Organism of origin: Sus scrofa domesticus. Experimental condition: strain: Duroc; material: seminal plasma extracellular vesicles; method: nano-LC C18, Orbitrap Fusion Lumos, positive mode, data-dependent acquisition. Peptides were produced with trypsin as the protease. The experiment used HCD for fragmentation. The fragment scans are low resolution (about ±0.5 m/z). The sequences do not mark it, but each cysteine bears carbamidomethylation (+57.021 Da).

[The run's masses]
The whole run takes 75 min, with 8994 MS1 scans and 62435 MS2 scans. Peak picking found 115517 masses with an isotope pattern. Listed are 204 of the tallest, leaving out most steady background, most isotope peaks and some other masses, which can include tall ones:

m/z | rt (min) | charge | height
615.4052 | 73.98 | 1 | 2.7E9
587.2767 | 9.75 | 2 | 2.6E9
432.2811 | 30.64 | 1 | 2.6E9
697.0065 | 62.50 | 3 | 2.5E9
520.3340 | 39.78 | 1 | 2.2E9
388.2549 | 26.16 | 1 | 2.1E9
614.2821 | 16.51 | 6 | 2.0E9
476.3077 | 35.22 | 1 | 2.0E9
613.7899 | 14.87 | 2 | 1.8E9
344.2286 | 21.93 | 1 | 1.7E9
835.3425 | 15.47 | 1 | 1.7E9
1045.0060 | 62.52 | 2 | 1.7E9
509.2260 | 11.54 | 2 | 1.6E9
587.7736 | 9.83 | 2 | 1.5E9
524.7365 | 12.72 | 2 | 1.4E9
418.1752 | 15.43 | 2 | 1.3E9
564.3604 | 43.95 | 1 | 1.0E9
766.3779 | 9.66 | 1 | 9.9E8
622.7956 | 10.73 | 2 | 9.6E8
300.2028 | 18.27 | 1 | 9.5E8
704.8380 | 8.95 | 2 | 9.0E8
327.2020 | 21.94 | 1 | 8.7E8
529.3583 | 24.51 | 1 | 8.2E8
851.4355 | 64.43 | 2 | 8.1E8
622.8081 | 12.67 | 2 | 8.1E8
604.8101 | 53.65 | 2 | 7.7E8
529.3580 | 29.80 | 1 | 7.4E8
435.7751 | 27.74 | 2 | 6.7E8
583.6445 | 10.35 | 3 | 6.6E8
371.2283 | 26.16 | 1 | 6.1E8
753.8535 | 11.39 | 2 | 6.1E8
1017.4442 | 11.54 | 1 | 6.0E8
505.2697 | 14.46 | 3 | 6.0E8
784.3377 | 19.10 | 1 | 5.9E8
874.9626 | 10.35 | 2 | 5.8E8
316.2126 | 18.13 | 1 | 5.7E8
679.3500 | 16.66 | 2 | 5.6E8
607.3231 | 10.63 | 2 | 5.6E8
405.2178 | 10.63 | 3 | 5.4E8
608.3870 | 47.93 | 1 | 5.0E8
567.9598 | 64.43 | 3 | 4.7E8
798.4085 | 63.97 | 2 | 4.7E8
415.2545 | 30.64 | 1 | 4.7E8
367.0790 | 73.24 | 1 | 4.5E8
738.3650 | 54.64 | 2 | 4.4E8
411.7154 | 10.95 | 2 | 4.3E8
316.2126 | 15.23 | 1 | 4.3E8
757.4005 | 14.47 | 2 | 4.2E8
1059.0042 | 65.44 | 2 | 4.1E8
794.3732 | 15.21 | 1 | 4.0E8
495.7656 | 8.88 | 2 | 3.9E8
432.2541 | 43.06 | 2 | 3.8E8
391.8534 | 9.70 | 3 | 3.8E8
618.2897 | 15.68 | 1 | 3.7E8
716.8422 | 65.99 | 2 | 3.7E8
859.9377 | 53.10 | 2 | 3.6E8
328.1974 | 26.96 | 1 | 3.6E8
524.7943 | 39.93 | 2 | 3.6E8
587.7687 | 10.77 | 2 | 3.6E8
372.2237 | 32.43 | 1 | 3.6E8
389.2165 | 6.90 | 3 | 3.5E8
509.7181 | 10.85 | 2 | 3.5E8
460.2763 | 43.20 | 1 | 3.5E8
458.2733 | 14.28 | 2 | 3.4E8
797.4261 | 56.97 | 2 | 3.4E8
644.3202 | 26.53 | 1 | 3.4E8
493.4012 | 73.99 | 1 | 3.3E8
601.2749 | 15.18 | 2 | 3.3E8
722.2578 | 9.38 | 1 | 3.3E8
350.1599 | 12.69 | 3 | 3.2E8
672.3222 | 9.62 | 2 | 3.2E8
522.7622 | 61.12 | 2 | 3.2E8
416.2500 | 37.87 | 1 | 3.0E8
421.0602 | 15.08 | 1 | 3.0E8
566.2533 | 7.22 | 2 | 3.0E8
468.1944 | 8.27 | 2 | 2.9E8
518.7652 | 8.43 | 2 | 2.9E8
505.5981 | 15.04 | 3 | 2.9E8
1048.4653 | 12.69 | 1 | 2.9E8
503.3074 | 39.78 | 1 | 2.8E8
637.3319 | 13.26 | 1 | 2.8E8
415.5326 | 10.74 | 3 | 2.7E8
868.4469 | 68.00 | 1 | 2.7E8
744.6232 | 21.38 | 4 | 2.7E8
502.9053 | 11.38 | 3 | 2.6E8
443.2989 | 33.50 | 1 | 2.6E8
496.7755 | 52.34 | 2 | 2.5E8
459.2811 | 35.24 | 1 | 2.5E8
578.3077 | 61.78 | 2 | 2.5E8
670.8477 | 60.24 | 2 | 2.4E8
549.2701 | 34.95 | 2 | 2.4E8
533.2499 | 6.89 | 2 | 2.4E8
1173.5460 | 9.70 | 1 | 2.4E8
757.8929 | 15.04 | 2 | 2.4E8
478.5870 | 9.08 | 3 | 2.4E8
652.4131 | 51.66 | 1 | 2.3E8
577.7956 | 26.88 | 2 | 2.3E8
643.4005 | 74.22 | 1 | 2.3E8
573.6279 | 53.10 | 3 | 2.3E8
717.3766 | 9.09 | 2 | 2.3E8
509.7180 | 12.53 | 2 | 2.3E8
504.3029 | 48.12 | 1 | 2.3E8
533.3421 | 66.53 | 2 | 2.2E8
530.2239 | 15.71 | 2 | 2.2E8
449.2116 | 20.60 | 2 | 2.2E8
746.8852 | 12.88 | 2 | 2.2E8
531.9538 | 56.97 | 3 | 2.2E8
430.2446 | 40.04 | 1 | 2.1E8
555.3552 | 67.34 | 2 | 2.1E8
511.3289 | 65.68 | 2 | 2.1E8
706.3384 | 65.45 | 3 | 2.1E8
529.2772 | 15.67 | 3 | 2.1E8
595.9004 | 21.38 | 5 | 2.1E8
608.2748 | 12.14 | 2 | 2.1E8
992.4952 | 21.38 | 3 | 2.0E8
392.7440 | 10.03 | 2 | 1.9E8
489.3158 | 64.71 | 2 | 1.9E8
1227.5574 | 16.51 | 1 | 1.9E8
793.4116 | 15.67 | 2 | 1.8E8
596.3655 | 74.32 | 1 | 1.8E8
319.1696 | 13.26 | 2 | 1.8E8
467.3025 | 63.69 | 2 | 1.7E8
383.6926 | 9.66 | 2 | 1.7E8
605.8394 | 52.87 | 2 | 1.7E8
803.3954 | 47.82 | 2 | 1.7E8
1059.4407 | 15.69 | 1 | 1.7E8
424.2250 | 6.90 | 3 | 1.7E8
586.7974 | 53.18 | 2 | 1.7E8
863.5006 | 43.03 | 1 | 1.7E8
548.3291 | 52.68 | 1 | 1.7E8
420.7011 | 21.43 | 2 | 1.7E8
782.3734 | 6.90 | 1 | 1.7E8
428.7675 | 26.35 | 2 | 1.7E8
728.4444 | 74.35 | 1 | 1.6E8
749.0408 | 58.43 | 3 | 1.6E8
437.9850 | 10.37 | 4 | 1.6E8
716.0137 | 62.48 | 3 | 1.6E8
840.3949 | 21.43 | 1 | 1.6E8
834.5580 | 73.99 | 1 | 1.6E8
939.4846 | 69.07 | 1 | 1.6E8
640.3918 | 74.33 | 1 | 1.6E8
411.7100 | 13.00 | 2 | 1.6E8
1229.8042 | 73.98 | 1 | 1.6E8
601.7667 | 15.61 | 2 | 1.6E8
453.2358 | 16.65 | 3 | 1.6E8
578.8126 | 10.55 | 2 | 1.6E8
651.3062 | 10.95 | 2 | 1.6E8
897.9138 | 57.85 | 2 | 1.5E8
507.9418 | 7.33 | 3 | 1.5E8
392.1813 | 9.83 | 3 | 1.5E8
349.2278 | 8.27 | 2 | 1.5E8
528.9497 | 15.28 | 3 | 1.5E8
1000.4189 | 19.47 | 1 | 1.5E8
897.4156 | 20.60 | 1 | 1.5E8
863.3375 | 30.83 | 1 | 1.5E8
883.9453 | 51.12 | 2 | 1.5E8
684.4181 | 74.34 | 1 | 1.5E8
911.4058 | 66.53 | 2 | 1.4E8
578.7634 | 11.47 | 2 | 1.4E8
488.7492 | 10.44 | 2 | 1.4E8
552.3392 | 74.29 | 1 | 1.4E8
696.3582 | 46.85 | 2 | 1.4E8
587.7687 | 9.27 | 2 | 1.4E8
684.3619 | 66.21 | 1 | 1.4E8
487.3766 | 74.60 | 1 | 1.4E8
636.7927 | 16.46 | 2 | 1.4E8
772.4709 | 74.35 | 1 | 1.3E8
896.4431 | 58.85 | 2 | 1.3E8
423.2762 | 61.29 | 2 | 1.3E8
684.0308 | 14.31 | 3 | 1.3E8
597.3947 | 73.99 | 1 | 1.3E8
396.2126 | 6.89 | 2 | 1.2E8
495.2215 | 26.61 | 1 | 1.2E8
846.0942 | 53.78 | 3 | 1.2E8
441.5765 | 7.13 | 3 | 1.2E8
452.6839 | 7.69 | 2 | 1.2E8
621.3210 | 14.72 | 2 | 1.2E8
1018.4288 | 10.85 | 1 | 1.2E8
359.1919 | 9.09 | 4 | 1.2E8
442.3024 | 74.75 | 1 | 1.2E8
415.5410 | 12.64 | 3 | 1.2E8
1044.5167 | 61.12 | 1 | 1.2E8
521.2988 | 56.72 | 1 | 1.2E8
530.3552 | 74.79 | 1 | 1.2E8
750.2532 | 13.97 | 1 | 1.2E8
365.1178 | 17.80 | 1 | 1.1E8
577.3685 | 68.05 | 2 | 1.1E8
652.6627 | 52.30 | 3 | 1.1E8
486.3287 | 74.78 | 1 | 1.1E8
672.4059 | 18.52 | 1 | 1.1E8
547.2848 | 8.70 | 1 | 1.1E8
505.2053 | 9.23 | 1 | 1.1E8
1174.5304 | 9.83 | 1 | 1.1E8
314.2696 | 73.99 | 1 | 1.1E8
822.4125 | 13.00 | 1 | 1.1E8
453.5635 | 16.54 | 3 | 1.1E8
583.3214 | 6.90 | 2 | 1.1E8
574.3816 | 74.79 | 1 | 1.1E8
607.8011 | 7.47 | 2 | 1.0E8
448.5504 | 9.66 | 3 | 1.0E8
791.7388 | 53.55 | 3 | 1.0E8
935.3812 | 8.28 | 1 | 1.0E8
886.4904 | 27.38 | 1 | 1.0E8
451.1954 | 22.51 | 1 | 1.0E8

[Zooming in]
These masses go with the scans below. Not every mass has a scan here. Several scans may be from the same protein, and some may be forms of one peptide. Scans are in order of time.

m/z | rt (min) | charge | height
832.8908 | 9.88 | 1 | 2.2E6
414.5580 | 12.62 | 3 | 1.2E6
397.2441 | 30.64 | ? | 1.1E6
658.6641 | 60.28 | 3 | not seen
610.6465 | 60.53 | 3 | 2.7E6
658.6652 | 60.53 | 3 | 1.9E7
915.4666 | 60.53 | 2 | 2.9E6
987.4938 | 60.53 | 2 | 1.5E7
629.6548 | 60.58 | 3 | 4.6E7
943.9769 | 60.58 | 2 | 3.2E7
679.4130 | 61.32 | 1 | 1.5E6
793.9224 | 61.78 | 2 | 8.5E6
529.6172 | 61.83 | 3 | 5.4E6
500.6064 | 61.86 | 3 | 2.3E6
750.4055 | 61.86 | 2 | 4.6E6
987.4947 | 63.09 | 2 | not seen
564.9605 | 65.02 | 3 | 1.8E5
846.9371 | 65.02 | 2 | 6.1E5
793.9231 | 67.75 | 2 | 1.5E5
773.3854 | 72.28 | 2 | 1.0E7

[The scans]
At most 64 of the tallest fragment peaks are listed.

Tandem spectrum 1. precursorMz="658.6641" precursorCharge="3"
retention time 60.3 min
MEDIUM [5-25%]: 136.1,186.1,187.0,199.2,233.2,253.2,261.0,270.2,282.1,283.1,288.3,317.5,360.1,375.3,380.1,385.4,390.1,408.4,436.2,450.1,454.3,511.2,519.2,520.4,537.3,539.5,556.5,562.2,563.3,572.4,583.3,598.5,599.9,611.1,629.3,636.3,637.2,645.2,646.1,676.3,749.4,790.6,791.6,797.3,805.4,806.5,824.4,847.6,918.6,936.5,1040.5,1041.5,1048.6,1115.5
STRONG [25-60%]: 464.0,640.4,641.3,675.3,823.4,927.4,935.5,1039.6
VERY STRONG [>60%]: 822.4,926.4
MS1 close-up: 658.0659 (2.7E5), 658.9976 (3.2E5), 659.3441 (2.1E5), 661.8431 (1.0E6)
Interpreted peaks: 562.2 = y5, 675.3 = y6, 822.4 = y7, 935.5 = y8, 1048.6 = y9, 282.1 = b3, 537.3 = b6, 797.3 = b8, 926.4 = b9, 464.0 = b9(2+), 1039.6 = b10, 186.1 = y2-H2O, 511.2 = b10-H2O(2+), 641.3 = b12-H2O(2+), 136.1 = Imm-Y, 563.3 = y5+i, 676.3 = y6+i, 823.4 = y7+i, 927.4 = b9+i, 936.5 = y8+i, 1040.5 = b10+i
Match: SGHPASPYEIIFLRDSQG - 0.99

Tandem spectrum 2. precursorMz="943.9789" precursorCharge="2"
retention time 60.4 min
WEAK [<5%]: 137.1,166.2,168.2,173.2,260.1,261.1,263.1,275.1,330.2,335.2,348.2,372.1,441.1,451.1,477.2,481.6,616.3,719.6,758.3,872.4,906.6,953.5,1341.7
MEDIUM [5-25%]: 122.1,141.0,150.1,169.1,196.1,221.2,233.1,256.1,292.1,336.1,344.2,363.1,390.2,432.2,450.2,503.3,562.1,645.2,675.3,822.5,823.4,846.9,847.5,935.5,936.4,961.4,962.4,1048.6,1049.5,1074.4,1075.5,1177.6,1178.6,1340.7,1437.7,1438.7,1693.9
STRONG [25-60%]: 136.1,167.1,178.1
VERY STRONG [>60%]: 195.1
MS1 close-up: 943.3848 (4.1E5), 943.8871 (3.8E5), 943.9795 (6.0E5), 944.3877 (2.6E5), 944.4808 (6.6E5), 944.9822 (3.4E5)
Relative to scan 1, the neutral mass is about 87.03 Da lighter. The peaks in common include scan 1's y5, y6, y7, y8 and y9. Moved by the same mass: scan 1's b3 to 195.1 (b2 here), b6 to 450.2 (b5 here).
Interpreted peaks: 562.1 = y5, 675.3 = y6, 822.5 = y7, 935.5 = y8, 1048.6 = y9, 1177.6 = y10, 1340.7 = y11, 1437.7 = y12, 719.6 = y12(2+), 846.9 = y15(2+), 195.1 = b2, 292.1 = b3, 363.1 = b4, 450.2 = b5, 178.1 = b2-NH3, 275.1 = b3-NH3, 432.2 = b5-H2O, 167.1 = a2, 335.2 = a4, 136.1 = Imm-Y, 451.1 = b5+i, 823.4 = y7+i, 936.4 = y8+i, 1049.5 = y9+i, 1178.6 = y10+i, 1341.7 = y11+i
Match: GHPASPYEIIFLRDSQG - 0.99

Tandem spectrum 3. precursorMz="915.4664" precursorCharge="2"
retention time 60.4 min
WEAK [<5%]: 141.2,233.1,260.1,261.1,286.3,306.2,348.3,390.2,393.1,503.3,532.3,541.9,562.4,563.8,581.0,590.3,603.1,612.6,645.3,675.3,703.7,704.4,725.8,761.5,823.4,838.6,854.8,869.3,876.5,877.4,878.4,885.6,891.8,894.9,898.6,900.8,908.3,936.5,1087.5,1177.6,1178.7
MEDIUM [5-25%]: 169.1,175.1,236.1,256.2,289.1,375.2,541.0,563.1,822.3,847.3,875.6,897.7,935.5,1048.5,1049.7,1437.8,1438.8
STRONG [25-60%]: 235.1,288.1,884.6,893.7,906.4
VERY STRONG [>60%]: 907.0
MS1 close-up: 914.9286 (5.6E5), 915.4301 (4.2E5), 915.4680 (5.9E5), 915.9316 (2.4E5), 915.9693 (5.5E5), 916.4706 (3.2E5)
Relative to scan 2, the neutral mass is about 57.02 Da lighter. The peaks in common include that scan's y6, y7, y8, y9, y10, y12 and y15(2+). Shifted by that mass: scan 2's b3 to 235.1 (b2 here), b4 to 306.2 (b3 here), b5 to 393.1 (b4 here).
Interpreted peaks: 675.3 = y6, 822.3 = y7, 935.5 = y8, 1048.5 = y9, 1177.6 = y10, 1437.8 = y12, 847.3 = y15(2+), 235.1 = b2, 306.2 = b3, 393.1 = b4, 288.1 = b3-H2O, 375.2 = b4-H2O, 906.4 = prec-H2O(2+), 823.4 = y7+i, 936.5 = y8+i, 1178.7 = y10+i
Match: HPASPYEIIFLRDSQG - 0.99

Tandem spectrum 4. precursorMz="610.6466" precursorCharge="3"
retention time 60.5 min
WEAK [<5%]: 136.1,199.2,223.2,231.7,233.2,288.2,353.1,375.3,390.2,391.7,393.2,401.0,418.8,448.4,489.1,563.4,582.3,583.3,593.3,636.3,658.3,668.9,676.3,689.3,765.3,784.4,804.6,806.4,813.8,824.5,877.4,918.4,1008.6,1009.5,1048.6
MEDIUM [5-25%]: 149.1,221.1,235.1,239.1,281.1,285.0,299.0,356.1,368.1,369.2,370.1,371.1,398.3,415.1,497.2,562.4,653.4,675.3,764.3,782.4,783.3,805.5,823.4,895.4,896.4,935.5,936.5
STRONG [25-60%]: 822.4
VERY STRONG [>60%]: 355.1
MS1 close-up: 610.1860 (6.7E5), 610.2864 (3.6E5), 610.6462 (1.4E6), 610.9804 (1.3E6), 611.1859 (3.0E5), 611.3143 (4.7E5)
The same neutral mass as scan 3, at another charge and at about the same time. Recurring here: that scan's b2, b4, y6, y7, y8 and y9.
Interpreted peaks: 562.4 = y5, 675.3 = y6, 822.4 = y7, 935.5 = y8, 1048.6 = y9, 235.1 = b2, 393.2 = b4, 653.4 = b6, 782.4 = b7, 391.7 = b7(2+), 895.4 = b8, 448.4 = b8(2+), 1008.6 = b9, 288.2 = b3-H2O, 375.3 = b4-H2O, 764.3 = b7-H2O, 136.1 = Imm-Y, 563.4 = y5+i, 676.3 = y6+i, 765.3 = b7-H2O+i, 783.3 = b7+i, 823.4 = y7+i, 896.4 = b8+i, 936.5 = y8+i, 1009.5 = b9+i
Match: HPASPYEIIFLRDSQG - 0.99

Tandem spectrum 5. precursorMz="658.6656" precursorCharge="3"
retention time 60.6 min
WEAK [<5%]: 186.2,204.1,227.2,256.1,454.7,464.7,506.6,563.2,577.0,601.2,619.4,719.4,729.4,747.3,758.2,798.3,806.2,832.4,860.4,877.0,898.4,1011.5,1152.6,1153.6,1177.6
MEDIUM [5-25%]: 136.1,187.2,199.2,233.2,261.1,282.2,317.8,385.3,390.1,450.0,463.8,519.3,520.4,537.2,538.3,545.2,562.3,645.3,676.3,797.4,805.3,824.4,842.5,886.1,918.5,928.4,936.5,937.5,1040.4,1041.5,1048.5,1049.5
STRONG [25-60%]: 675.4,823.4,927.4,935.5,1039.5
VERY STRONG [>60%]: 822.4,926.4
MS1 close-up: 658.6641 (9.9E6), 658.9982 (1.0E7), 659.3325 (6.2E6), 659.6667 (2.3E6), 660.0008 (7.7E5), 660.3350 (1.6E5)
The same precursor as scan 1 and at about the same time. Recurring here: scan 1's b9, b9(2+), b10, y5, y6, y7, y8 and y9.
Interpreted peaks: 204.1 = y2, 562.3 = y5, 675.4 = y6, 822.4 = y7, 935.5 = y8, 1048.5 = y9, 1177.6 = y10, 719.4 = y12(2+), 282.2 = b3, 537.2 = b6, 317.8 = b7(2+), 797.4 = b8, 926.4 = b9, 463.8 = b9(2+), 1039.5 = b10, 520.4 = b10(2+), 1152.6 = b11, 577.0 = b11(2+), 842.5 = b15(2+), 886.1 = b16(2+), 186.2 = y2-H2O, 187.2 = y2-NH3, 545.2 = y5-NH3, 918.5 = y8-NH3, 519.3 = b6-H2O, 454.7 = b9-H2O(2+), 877.0 = b16-H2O(2+), 136.1 = Imm-Y, 538.3 = b6+i, 563.2 = y5+i, 676.3 = y6+i, 798.3 = b8+i, 823.4 = y7+i, 927.4 = b9+i, 936.5 = y8+i, 1040.4 = b10+i, 1049.5 = y9+i, 1153.6 = b11+i
Match: SGHPASPYEIIFLRDSQG - 0.99

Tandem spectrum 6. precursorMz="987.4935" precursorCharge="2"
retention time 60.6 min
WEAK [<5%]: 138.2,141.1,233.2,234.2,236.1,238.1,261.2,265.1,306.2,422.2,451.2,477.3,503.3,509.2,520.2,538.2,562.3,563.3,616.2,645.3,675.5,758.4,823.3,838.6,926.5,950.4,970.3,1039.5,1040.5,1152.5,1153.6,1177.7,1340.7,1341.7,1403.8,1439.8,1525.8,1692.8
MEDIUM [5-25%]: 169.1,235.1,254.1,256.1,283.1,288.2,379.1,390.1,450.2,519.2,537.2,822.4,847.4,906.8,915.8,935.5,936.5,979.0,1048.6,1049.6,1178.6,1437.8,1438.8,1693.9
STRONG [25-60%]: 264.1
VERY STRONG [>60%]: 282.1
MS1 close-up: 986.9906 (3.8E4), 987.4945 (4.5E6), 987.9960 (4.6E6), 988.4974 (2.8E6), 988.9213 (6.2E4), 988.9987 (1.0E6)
The same neutral mass as scan 1, in a different charge state and at about the same time. The peaks in common include that scan's b6, b9, b10, y5, y6, y7, y8 and y9.
Interpreted peaks: 562.3 = y5, 675.5 = y6, 822.4 = y7, 935.5 = y8, 1048.6 = y9, 1177.7 = y10, 1340.7 = y11, 1437.8 = y12, 1692.8 = y15, 847.4 = y15(2+), 915.8 = y16(2+), 282.1 = b3, 379.1 = b4, 450.2 = b5, 537.2 = b6, 926.5 = b9, 1039.5 = b10, 1152.5 = b11, 264.1 = b3-H2O, 519.2 = b6-H2O, 616.2 = b7-H2O, 254.1 = a3, 422.2 = a5, 509.2 = a6, 451.2 = b5+i, 520.2 = b6-H2O+i, 538.2 = b6+i, 563.3 = y5+i, 823.3 = y7+i, 936.5 = y8+i, 1049.6 = y9+i, 1153.6 = b11+i
Match: SGHPASPYEIIFLRDSQG - 0.99

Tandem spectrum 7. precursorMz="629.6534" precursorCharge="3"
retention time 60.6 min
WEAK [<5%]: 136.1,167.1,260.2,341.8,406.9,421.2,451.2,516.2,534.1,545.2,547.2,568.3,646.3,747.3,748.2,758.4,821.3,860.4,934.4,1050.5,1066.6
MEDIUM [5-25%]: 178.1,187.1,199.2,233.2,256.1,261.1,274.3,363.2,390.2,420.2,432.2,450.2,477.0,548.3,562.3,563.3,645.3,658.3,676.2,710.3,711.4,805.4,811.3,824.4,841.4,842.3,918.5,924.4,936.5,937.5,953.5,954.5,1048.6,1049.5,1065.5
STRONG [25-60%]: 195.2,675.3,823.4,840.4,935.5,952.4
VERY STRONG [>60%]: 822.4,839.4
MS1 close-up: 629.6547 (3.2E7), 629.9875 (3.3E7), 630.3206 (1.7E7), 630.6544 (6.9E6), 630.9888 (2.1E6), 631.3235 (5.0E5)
The same neutral mass as scan 2, in a different charge state and at about the same time. The peaks in common include scan 2's b2, b4, b5, y5, y6, y7, y8 and y9.
Interpreted peaks: 562.3 = y5, 675.3 = y6, 822.4 = y7, 935.5 = y8, 1048.6 = y9, 195.2 = b2, 363.2 = b4, 450.2 = b5, 547.2 = b6, 710.3 = b7, 839.4 = b8, 420.2 = b8(2+), 952.4 = b9, 477.0 = b9(2+), 1065.5 = b10, 187.1 = y2-NH3, 545.2 = y5-NH3, 658.3 = y6-NH3, 805.4 = y7-NH3, 432.2 = b5-H2O, 821.3 = b8-H2O, 934.4 = b9-H2O, 167.1 = a2, 136.1 = Imm-Y, 451.2 = b5+i, 563.3 = y5+i, 676.2 = y6+i, 711.4 = b7+i, 823.4 = y7+i, 840.4 = b8+i, 936.5 = y8+i, 953.5 = b9+i, 1066.6 = b10+i
Match: GHPASPYEIIFLRDSQG - 0.99

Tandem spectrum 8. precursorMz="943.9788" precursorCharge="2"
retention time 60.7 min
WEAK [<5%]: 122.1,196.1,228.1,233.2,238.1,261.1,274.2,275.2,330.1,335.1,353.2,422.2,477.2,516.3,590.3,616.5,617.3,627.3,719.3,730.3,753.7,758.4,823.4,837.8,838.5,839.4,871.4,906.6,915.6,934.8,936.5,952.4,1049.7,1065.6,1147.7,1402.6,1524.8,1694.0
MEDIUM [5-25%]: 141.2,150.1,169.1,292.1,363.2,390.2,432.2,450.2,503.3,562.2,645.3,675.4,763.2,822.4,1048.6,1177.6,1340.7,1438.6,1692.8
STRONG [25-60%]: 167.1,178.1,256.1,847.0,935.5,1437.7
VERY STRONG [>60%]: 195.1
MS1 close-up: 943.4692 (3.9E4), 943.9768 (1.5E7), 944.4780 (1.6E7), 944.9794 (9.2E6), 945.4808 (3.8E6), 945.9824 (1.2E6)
The same precursor as scan 2 and at about the same time. Recurring here: that scan's y7, y8, y9, y10, y11, y12, y12(2+) and y15(2+).
Interpreted peaks: 562.2 = y5, 675.4 = y6, 822.4 = y7, 935.5 = y8, 1048.6 = y9, 1177.6 = y10, 1340.7 = y11, 1437.7 = y12, 719.3 = y12(2+), 1524.8 = y13, 1692.8 = y15, 847.0 = y15(2+), 195.1 = b2, 292.1 = b3, 363.2 = b4, 450.2 = b5, 952.4 = b9, 1065.6 = b10, 178.1 = b2-NH3, 432.2 = b5-H2O, 167.1 = a2, 335.1 = a4, 422.2 = a5, 823.4 = y7+i, 936.5 = y8+i, 1049.7 = y9+i, 1438.6 = y12+i, 1694.0 = y15+i
Match: GHPASPYEIIFLRDSQG - 0.99

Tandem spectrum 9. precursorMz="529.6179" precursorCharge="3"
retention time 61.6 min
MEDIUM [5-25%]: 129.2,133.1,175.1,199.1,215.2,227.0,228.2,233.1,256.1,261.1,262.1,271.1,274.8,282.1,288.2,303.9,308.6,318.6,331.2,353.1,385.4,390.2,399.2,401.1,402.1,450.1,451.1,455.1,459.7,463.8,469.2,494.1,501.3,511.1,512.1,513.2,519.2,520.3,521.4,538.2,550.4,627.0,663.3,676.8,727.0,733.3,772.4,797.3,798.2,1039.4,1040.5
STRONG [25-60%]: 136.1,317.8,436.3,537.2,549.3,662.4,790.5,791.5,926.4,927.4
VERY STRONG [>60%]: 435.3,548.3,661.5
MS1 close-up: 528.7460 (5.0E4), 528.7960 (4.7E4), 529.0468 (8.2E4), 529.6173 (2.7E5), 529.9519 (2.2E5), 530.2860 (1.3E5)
Against scan 1, the neutral mass is about 387.14 Da lighter. The peaks in common include scan 1's b3, b6, b8, b9, b9(2+) and b10. Moved by the same mass: scan 1's y5 to 175.1 (y1 here), y6 to 288.2 (y2 here), y7 to 435.3 (y3 here), y8 to 548.3 (y4 here), y9 to 661.5 (y5 here).
Interpreted peaks: 175.1 = y1, 288.2 = y2, 435.3 = y3, 548.3 = y4, 274.8 = y4(2+), 661.5 = y5, 331.2 = y5(2+), 790.5 = y6, 282.1 = b3, 450.1 = b5, 537.2 = b6, 317.8 = b7(2+), 797.3 = b8, 399.2 = b8(2+), 926.4 = b9, 463.8 = b9(2+), 1039.4 = b10, 519.2 = b6-H2O, 390.2 = b8-H2O(2+), 136.1 = Imm-Y, 451.1 = b5+i, 538.2 = b6+i
Match: SGHPASPYEIIFLR - 0.99

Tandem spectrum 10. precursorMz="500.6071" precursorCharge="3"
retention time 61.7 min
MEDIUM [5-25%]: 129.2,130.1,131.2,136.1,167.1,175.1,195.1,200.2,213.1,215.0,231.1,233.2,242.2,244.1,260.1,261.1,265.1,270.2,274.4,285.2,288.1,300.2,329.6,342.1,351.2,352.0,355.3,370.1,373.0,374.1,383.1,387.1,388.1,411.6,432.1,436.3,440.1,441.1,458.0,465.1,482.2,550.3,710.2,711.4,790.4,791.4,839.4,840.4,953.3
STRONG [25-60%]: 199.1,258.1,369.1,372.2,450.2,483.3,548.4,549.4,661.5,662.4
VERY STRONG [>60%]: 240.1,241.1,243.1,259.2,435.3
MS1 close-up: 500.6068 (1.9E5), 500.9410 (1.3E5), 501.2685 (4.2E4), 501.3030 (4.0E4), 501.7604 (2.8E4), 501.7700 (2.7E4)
Against scan 9, the neutral mass is about 87.03 Da lighter. Recurring here: that scan's y1, y2, y3, y4, y5 and y6. Moved by the same mass, divided by the ion's charge: that scan's b3 to 195.1 (b2 here), b6 to 450.2 (b5 here), b7(2+) to 274.4 (b6(2+) here), b9 to 839.4 (b8 here).
Interpreted peaks: 175.1 = y1, 288.1 = y2, 435.3 = y3, 548.4 = y4, 661.5 = y5, 790.4 = y6, 195.1 = b2, 450.2 = b5, 274.4 = b6(2+), 839.4 = b8, 270.2 = y2-H2O, 167.1 = a2, 136.1 = Imm-Y, 436.3 = y3+i
Match: GHPASPYEIIFLR - 0.99

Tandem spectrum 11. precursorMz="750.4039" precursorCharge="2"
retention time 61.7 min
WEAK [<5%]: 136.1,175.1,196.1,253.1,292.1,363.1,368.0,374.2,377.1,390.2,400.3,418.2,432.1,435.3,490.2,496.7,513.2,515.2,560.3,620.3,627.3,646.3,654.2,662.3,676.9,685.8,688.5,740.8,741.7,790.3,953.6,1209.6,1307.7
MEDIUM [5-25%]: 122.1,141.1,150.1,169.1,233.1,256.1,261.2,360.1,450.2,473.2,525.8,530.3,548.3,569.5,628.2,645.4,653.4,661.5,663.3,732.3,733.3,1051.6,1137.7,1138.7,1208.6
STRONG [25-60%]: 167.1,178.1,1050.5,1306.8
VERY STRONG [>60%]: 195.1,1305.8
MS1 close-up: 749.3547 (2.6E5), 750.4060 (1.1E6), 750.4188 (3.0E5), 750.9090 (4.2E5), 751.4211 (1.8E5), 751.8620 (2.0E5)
Same neutral mass as scan 10, in a different charge state and at about the same time. Recurring here: that scan's b2, b5, y1, y3, y4 and y5.
Interpreted peaks: 175.1 = y1, 435.3 = y3, 548.3 = y4, 661.5 = y5, 953.6 = y7, 1050.5 = y8, 525.8 = y8(2+), 1137.7 = y9, 1208.6 = y10, 1305.8 = y11, 653.4 = y11(2+), 195.1 = b2, 292.1 = b3, 363.1 = b4, 450.2 = b5, 663.3 = b12(2+), 418.2 = y3-NH3, 530.3 = y4-H2O, 432.1 = b5-H2O, 167.1 = a2, 136.1 = Imm-Y, 1051.6 = y8+i, 1138.7 = y9+i, 1209.6 = y10+i, 1306.8 = y11+i
Match: GHPASPYEIIFLR - 0.99

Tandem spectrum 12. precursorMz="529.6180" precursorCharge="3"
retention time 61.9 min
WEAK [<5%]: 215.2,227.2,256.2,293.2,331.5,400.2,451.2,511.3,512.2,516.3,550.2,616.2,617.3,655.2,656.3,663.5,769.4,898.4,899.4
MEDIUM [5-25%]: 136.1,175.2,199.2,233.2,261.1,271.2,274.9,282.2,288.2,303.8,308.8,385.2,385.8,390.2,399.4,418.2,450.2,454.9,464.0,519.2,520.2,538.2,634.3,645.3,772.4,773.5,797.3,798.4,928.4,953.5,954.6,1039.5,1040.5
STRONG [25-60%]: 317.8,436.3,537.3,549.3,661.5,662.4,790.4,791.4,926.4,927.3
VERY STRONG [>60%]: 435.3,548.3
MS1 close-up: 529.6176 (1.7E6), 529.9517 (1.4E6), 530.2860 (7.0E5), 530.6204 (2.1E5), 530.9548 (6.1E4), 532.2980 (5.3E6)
The same precursor as scan 9 and at about the same time. The peaks in common include scan 9's b10, y1, y2, y3, y4, y4(2+), y5 and y6.
Interpreted peaks: 175.2 = y1, 288.2 = y2, 435.3 = y3, 548.3 = y4, 274.9 = y4(2+), 661.5 = y5, 790.4 = y6, 953.5 = y7, 282.2 = b3, 450.2 = b5, 537.3 = b6, 634.3 = b7, 317.8 = b7(2+), 797.3 = b8, 399.4 = b8(2+), 926.4 = b9, 464.0 = b9(2+), 1039.5 = b10, 271.2 = y2-NH3, 418.2 = y3-NH3, 772.4 = y6-H2O, 519.2 = b6-H2O, 308.8 = b7-H2O(2+), 390.2 = b8-H2O(2+), 511.3 = b10-H2O(2+), 136.1 = Imm-Y, 436.3 = y3+i, 451.2 = b5+i, 538.2 = b6+i, 549.3 = y4+i
Match: SGHPASPYEIIFLR - 0.99

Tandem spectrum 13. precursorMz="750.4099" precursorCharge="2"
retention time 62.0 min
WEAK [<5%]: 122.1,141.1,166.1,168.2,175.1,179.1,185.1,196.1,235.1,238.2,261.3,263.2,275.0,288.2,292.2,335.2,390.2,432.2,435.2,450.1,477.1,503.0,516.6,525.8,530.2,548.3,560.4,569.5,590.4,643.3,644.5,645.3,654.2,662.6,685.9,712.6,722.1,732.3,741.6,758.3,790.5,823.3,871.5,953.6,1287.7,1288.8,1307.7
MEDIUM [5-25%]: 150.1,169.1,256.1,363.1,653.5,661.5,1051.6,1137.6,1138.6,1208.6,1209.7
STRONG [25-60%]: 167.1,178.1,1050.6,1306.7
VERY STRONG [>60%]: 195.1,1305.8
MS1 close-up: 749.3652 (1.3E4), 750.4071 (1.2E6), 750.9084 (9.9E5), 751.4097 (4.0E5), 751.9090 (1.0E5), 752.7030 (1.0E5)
Same neutral mass as scan 10, in a different charge state and at about the same time. Shared peaks include that scan's b2, b5, y1, y3, y4, y5 and y6.
Interpreted peaks: 175.1 = y1, 435.2 = y3, 548.3 = y4, 661.5 = y5, 790.5 = y6, 953.6 = y7, 1050.6 = y8, 525.8 = y8(2+), 1137.6 = y9, 569.5 = y9(2+), 1208.6 = y10, 1305.8 = y11, 653.5 = y11(2+), 195.1 = b2, 292.2 = b3, 363.1 = b4, 450.1 = b5, 560.4 = y9-H2O(2+), 1287.7 = y11-H2O, 1288.8 = y11-NH3, 178.1 = b2-NH3, 432.2 = b5-H2O, 167.1 = a2, 662.6 = y5+i, 1051.6 = y8+i, 1138.6 = y9+i, 1209.7 = y10+i, 1306.7 = y11+i
Match: GHPASPYEIIFLR - 0.99

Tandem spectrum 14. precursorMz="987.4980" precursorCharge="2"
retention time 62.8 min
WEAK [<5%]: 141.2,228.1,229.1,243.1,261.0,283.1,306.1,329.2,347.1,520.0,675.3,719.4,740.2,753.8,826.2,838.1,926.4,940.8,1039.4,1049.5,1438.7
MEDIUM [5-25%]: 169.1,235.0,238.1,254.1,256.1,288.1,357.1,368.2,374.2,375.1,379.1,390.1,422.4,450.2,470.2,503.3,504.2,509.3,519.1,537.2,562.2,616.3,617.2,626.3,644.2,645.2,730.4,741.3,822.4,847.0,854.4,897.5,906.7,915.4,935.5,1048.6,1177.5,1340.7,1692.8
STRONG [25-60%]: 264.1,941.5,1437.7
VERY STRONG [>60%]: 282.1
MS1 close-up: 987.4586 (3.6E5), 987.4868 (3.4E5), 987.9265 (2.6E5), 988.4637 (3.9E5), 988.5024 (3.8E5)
The same neutral mass as scan 5, at another charge, but 2 min later. Shared peaks include that scan's b10, y5, y6, y7, y8, y9, y10 and y12(2+).
Interpreted peaks: 562.2 = y5, 675.3 = y6, 822.4 = y7, 935.5 = y8, 1048.6 = y9, 1177.5 = y10, 1340.7 = y11, 1437.7 = y12, 719.4 = y12(2+), 1692.8 = y15, 847.0 = y15(2+), 915.4 = y16(2+), 282.1 = b3, 379.1 = b4, 450.2 = b5, 537.2 = b6, 926.4 = b9, 1039.4 = b10, 906.7 = y16-H2O(2+), 264.1 = b3-H2O, 519.1 = b6-H2O, 616.3 = b7-H2O, 254.1 = a3, 422.4 = a5, 509.3 = a6, 520.0 = b6-H2O+i, 1049.5 = y9+i, 1438.7 = y12+i
Match: SGHPASPYEIIFLRDSQG - 0.90

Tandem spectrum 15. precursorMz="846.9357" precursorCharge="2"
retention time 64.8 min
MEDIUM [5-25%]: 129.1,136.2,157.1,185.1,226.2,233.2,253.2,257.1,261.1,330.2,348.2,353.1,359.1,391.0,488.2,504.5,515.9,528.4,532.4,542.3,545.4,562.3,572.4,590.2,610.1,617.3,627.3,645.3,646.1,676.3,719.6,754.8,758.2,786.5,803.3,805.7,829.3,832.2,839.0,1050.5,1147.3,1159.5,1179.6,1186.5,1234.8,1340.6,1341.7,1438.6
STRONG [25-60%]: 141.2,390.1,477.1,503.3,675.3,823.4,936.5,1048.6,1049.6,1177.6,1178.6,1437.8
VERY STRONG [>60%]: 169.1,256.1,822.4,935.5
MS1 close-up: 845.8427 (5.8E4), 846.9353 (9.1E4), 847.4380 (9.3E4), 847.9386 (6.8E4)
Relative to scan 4, the neutral mass is about 137.06 Da lighter. Recurring here: scan 4's y5, y6, y7, y8 and y9. Moved by the same mass: that scan's b4 to 256.1 (b3 here), b7 to 645.3 (b6 here).
Interpreted peaks: 562.3 = y5, 675.3 = y6, 822.4 = y7, 935.5 = y8, 1048.6 = y9, 1177.6 = y10, 1340.6 = y11, 1437.8 = y12, 719.6 = y12(2+), 169.1 = b2, 256.1 = b3, 353.1 = b4, 645.3 = b6, 515.9 = y9-H2O(2+), 627.3 = b6-H2O, 141.2 = a2, 488.2 = a5, 617.3 = a6, 136.2 = Imm-Y, 823.4 = y7+i, 936.5 = y8+i, 1178.6 = y10+i, 1438.6 = y12+i
Match: PASPYEIIFLRDSQG - 0.99

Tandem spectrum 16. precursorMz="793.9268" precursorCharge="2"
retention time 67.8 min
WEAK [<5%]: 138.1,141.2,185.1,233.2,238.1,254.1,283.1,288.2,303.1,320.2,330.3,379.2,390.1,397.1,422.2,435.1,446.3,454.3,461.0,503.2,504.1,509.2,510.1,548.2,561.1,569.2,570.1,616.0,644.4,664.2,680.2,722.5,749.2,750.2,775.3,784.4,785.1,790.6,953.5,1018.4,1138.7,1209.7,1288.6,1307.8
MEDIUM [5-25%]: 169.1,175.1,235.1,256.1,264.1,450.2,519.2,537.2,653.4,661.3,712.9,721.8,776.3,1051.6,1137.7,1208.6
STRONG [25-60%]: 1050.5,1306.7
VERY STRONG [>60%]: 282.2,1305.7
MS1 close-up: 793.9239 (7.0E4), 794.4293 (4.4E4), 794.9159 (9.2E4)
The same neutral mass as scan 12, at another charge, but 6 min later. Shared peaks include that scan's b5, b6, y1, y2, y4, y5, y6 and y7.
Interpreted peaks: 175.1 = y1, 288.2 = y2, 548.2 = y4, 661.3 = y5, 790.6 = y6, 953.5 = y7, 1050.5 = y8, 1137.7 = y9, 1208.6 = y10, 1305.7 = y11, 653.4 = y11(2+), 282.2 = b3, 379.2 = b4, 450.2 = b5, 537.2 = b6, 1288.6 = y11-NH3, 712.9 = y12-H2O(2+), 264.1 = b3-H2O, 519.2 = b6-H2O, 254.1 = a3, 422.2 = a5, 509.2 = a6, 1051.6 = y8+i, 1138.7 = y9+i, 1209.7 = y10+i, 1306.7 = y11+i
Match: SGHPASPYEIIFLR - 0.90

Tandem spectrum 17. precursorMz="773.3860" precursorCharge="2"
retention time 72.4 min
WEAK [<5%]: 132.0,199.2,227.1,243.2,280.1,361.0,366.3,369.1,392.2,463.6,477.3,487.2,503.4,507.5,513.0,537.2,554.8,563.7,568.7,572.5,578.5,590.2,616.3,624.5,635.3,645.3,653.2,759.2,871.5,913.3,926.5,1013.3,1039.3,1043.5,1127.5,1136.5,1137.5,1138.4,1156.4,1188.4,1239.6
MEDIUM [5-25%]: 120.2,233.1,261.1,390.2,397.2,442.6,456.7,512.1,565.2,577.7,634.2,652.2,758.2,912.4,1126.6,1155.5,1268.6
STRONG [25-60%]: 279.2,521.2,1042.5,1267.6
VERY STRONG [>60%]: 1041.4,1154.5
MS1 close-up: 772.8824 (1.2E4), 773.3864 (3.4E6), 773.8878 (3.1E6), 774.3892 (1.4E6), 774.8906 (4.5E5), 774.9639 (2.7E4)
Interpreted peaks: 132.0 = y1, 279.2 = y2, 392.2 = y3, 397.2 = b4, 565.2 = b6, 652.2 = b7, 912.4 = b9, 1041.4 = b10, 521.2 = b10(2+), 1154.5 = b11, 577.7 = b11(2+), 1267.6 = b12, 261.1 = y2-H2O, 616.3 = y5-H2O, 1136.5 = b11-H2O, 1137.5 = b11-NH3, 369.1 = a4, 537.2 = a6, 1126.6 = a11, 1239.6 = a12, 634.2 = b7-H2O or y5, 120.2 = Imm-F, 653.2 = b7+i, 913.3 = b9+i, 1042.5 = b10+i, 1138.4 = b11-NH3+i, 1155.5 = b11+i
Match: DSGHPASPYEIIFL - 0.99

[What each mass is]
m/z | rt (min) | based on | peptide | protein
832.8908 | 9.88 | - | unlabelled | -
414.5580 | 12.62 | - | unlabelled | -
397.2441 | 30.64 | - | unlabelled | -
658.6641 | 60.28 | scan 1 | SGHPASPYEIIFLRDSQG | Major seminal plasma glycoprotein PSP-I (P35495)
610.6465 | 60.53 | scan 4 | HPASPYEIIFLRDSQG | Major seminal plasma glycoprotein PSP-I (P35495)
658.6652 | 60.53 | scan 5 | SGHPASPYEIIFLRDSQG | Major seminal plasma glycoprotein PSP-I (P35495)
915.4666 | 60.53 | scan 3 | HPASPYEIIFLRDSQG | Major seminal plasma glycoprotein PSP-I (P35495)
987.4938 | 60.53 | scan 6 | SGHPASPYEIIFLRDSQG | Major seminal plasma glycoprotein PSP-I (P35495)
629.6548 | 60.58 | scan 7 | GHPASPYEIIFLRDSQG | Major seminal plasma glycoprotein PSP-I (P35495)
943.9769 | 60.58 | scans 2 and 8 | GHPASPYEIIFLRDSQG | Major seminal plasma glycoprotein PSP-I (P35495)
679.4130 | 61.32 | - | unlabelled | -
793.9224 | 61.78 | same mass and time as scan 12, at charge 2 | SGHPASPYEIIFLR | Major seminal plasma glycoprotein PSP-I (P35495)
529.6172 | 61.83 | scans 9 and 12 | SGHPASPYEIIFLR | Major seminal plasma glycoprotein PSP-I (P35495)
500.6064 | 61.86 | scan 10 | GHPASPYEIIFLR | Major seminal plasma glycoprotein PSP-I (P35495)
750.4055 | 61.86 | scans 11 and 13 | GHPASPYEIIFLR | Major seminal plasma glycoprotein PSP-I (P35495)
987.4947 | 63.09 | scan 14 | SGHPASPYEIIFLRDSQG | Major seminal plasma glycoprotein PSP-I (P35495)
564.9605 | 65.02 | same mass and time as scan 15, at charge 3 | PASPYEIIFLRDSQG | Major seminal plasma glycoprotein PSP-I (P35495)
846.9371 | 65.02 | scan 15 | PASPYEIIFLRDSQG | Major seminal plasma glycoprotein PSP-I (P35495)
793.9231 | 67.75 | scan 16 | SGHPASPYEIIFLR | Major seminal plasma glycoprotein PSP-I (P35495)
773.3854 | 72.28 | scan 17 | DSGHPASPYEIIFL | Major seminal plasma glycoprotein PSP-I (P35495)

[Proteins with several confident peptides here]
- Scans 1, 2, 3, 4, 5, 6, 7, 8, 9, 10, 11, 12, 13, 14, 15, 16 and 17: 7 peptides of Major seminal plasma glycoprotein PSP-I (P35495). These scans cover residues 115-133 of its 133 residues.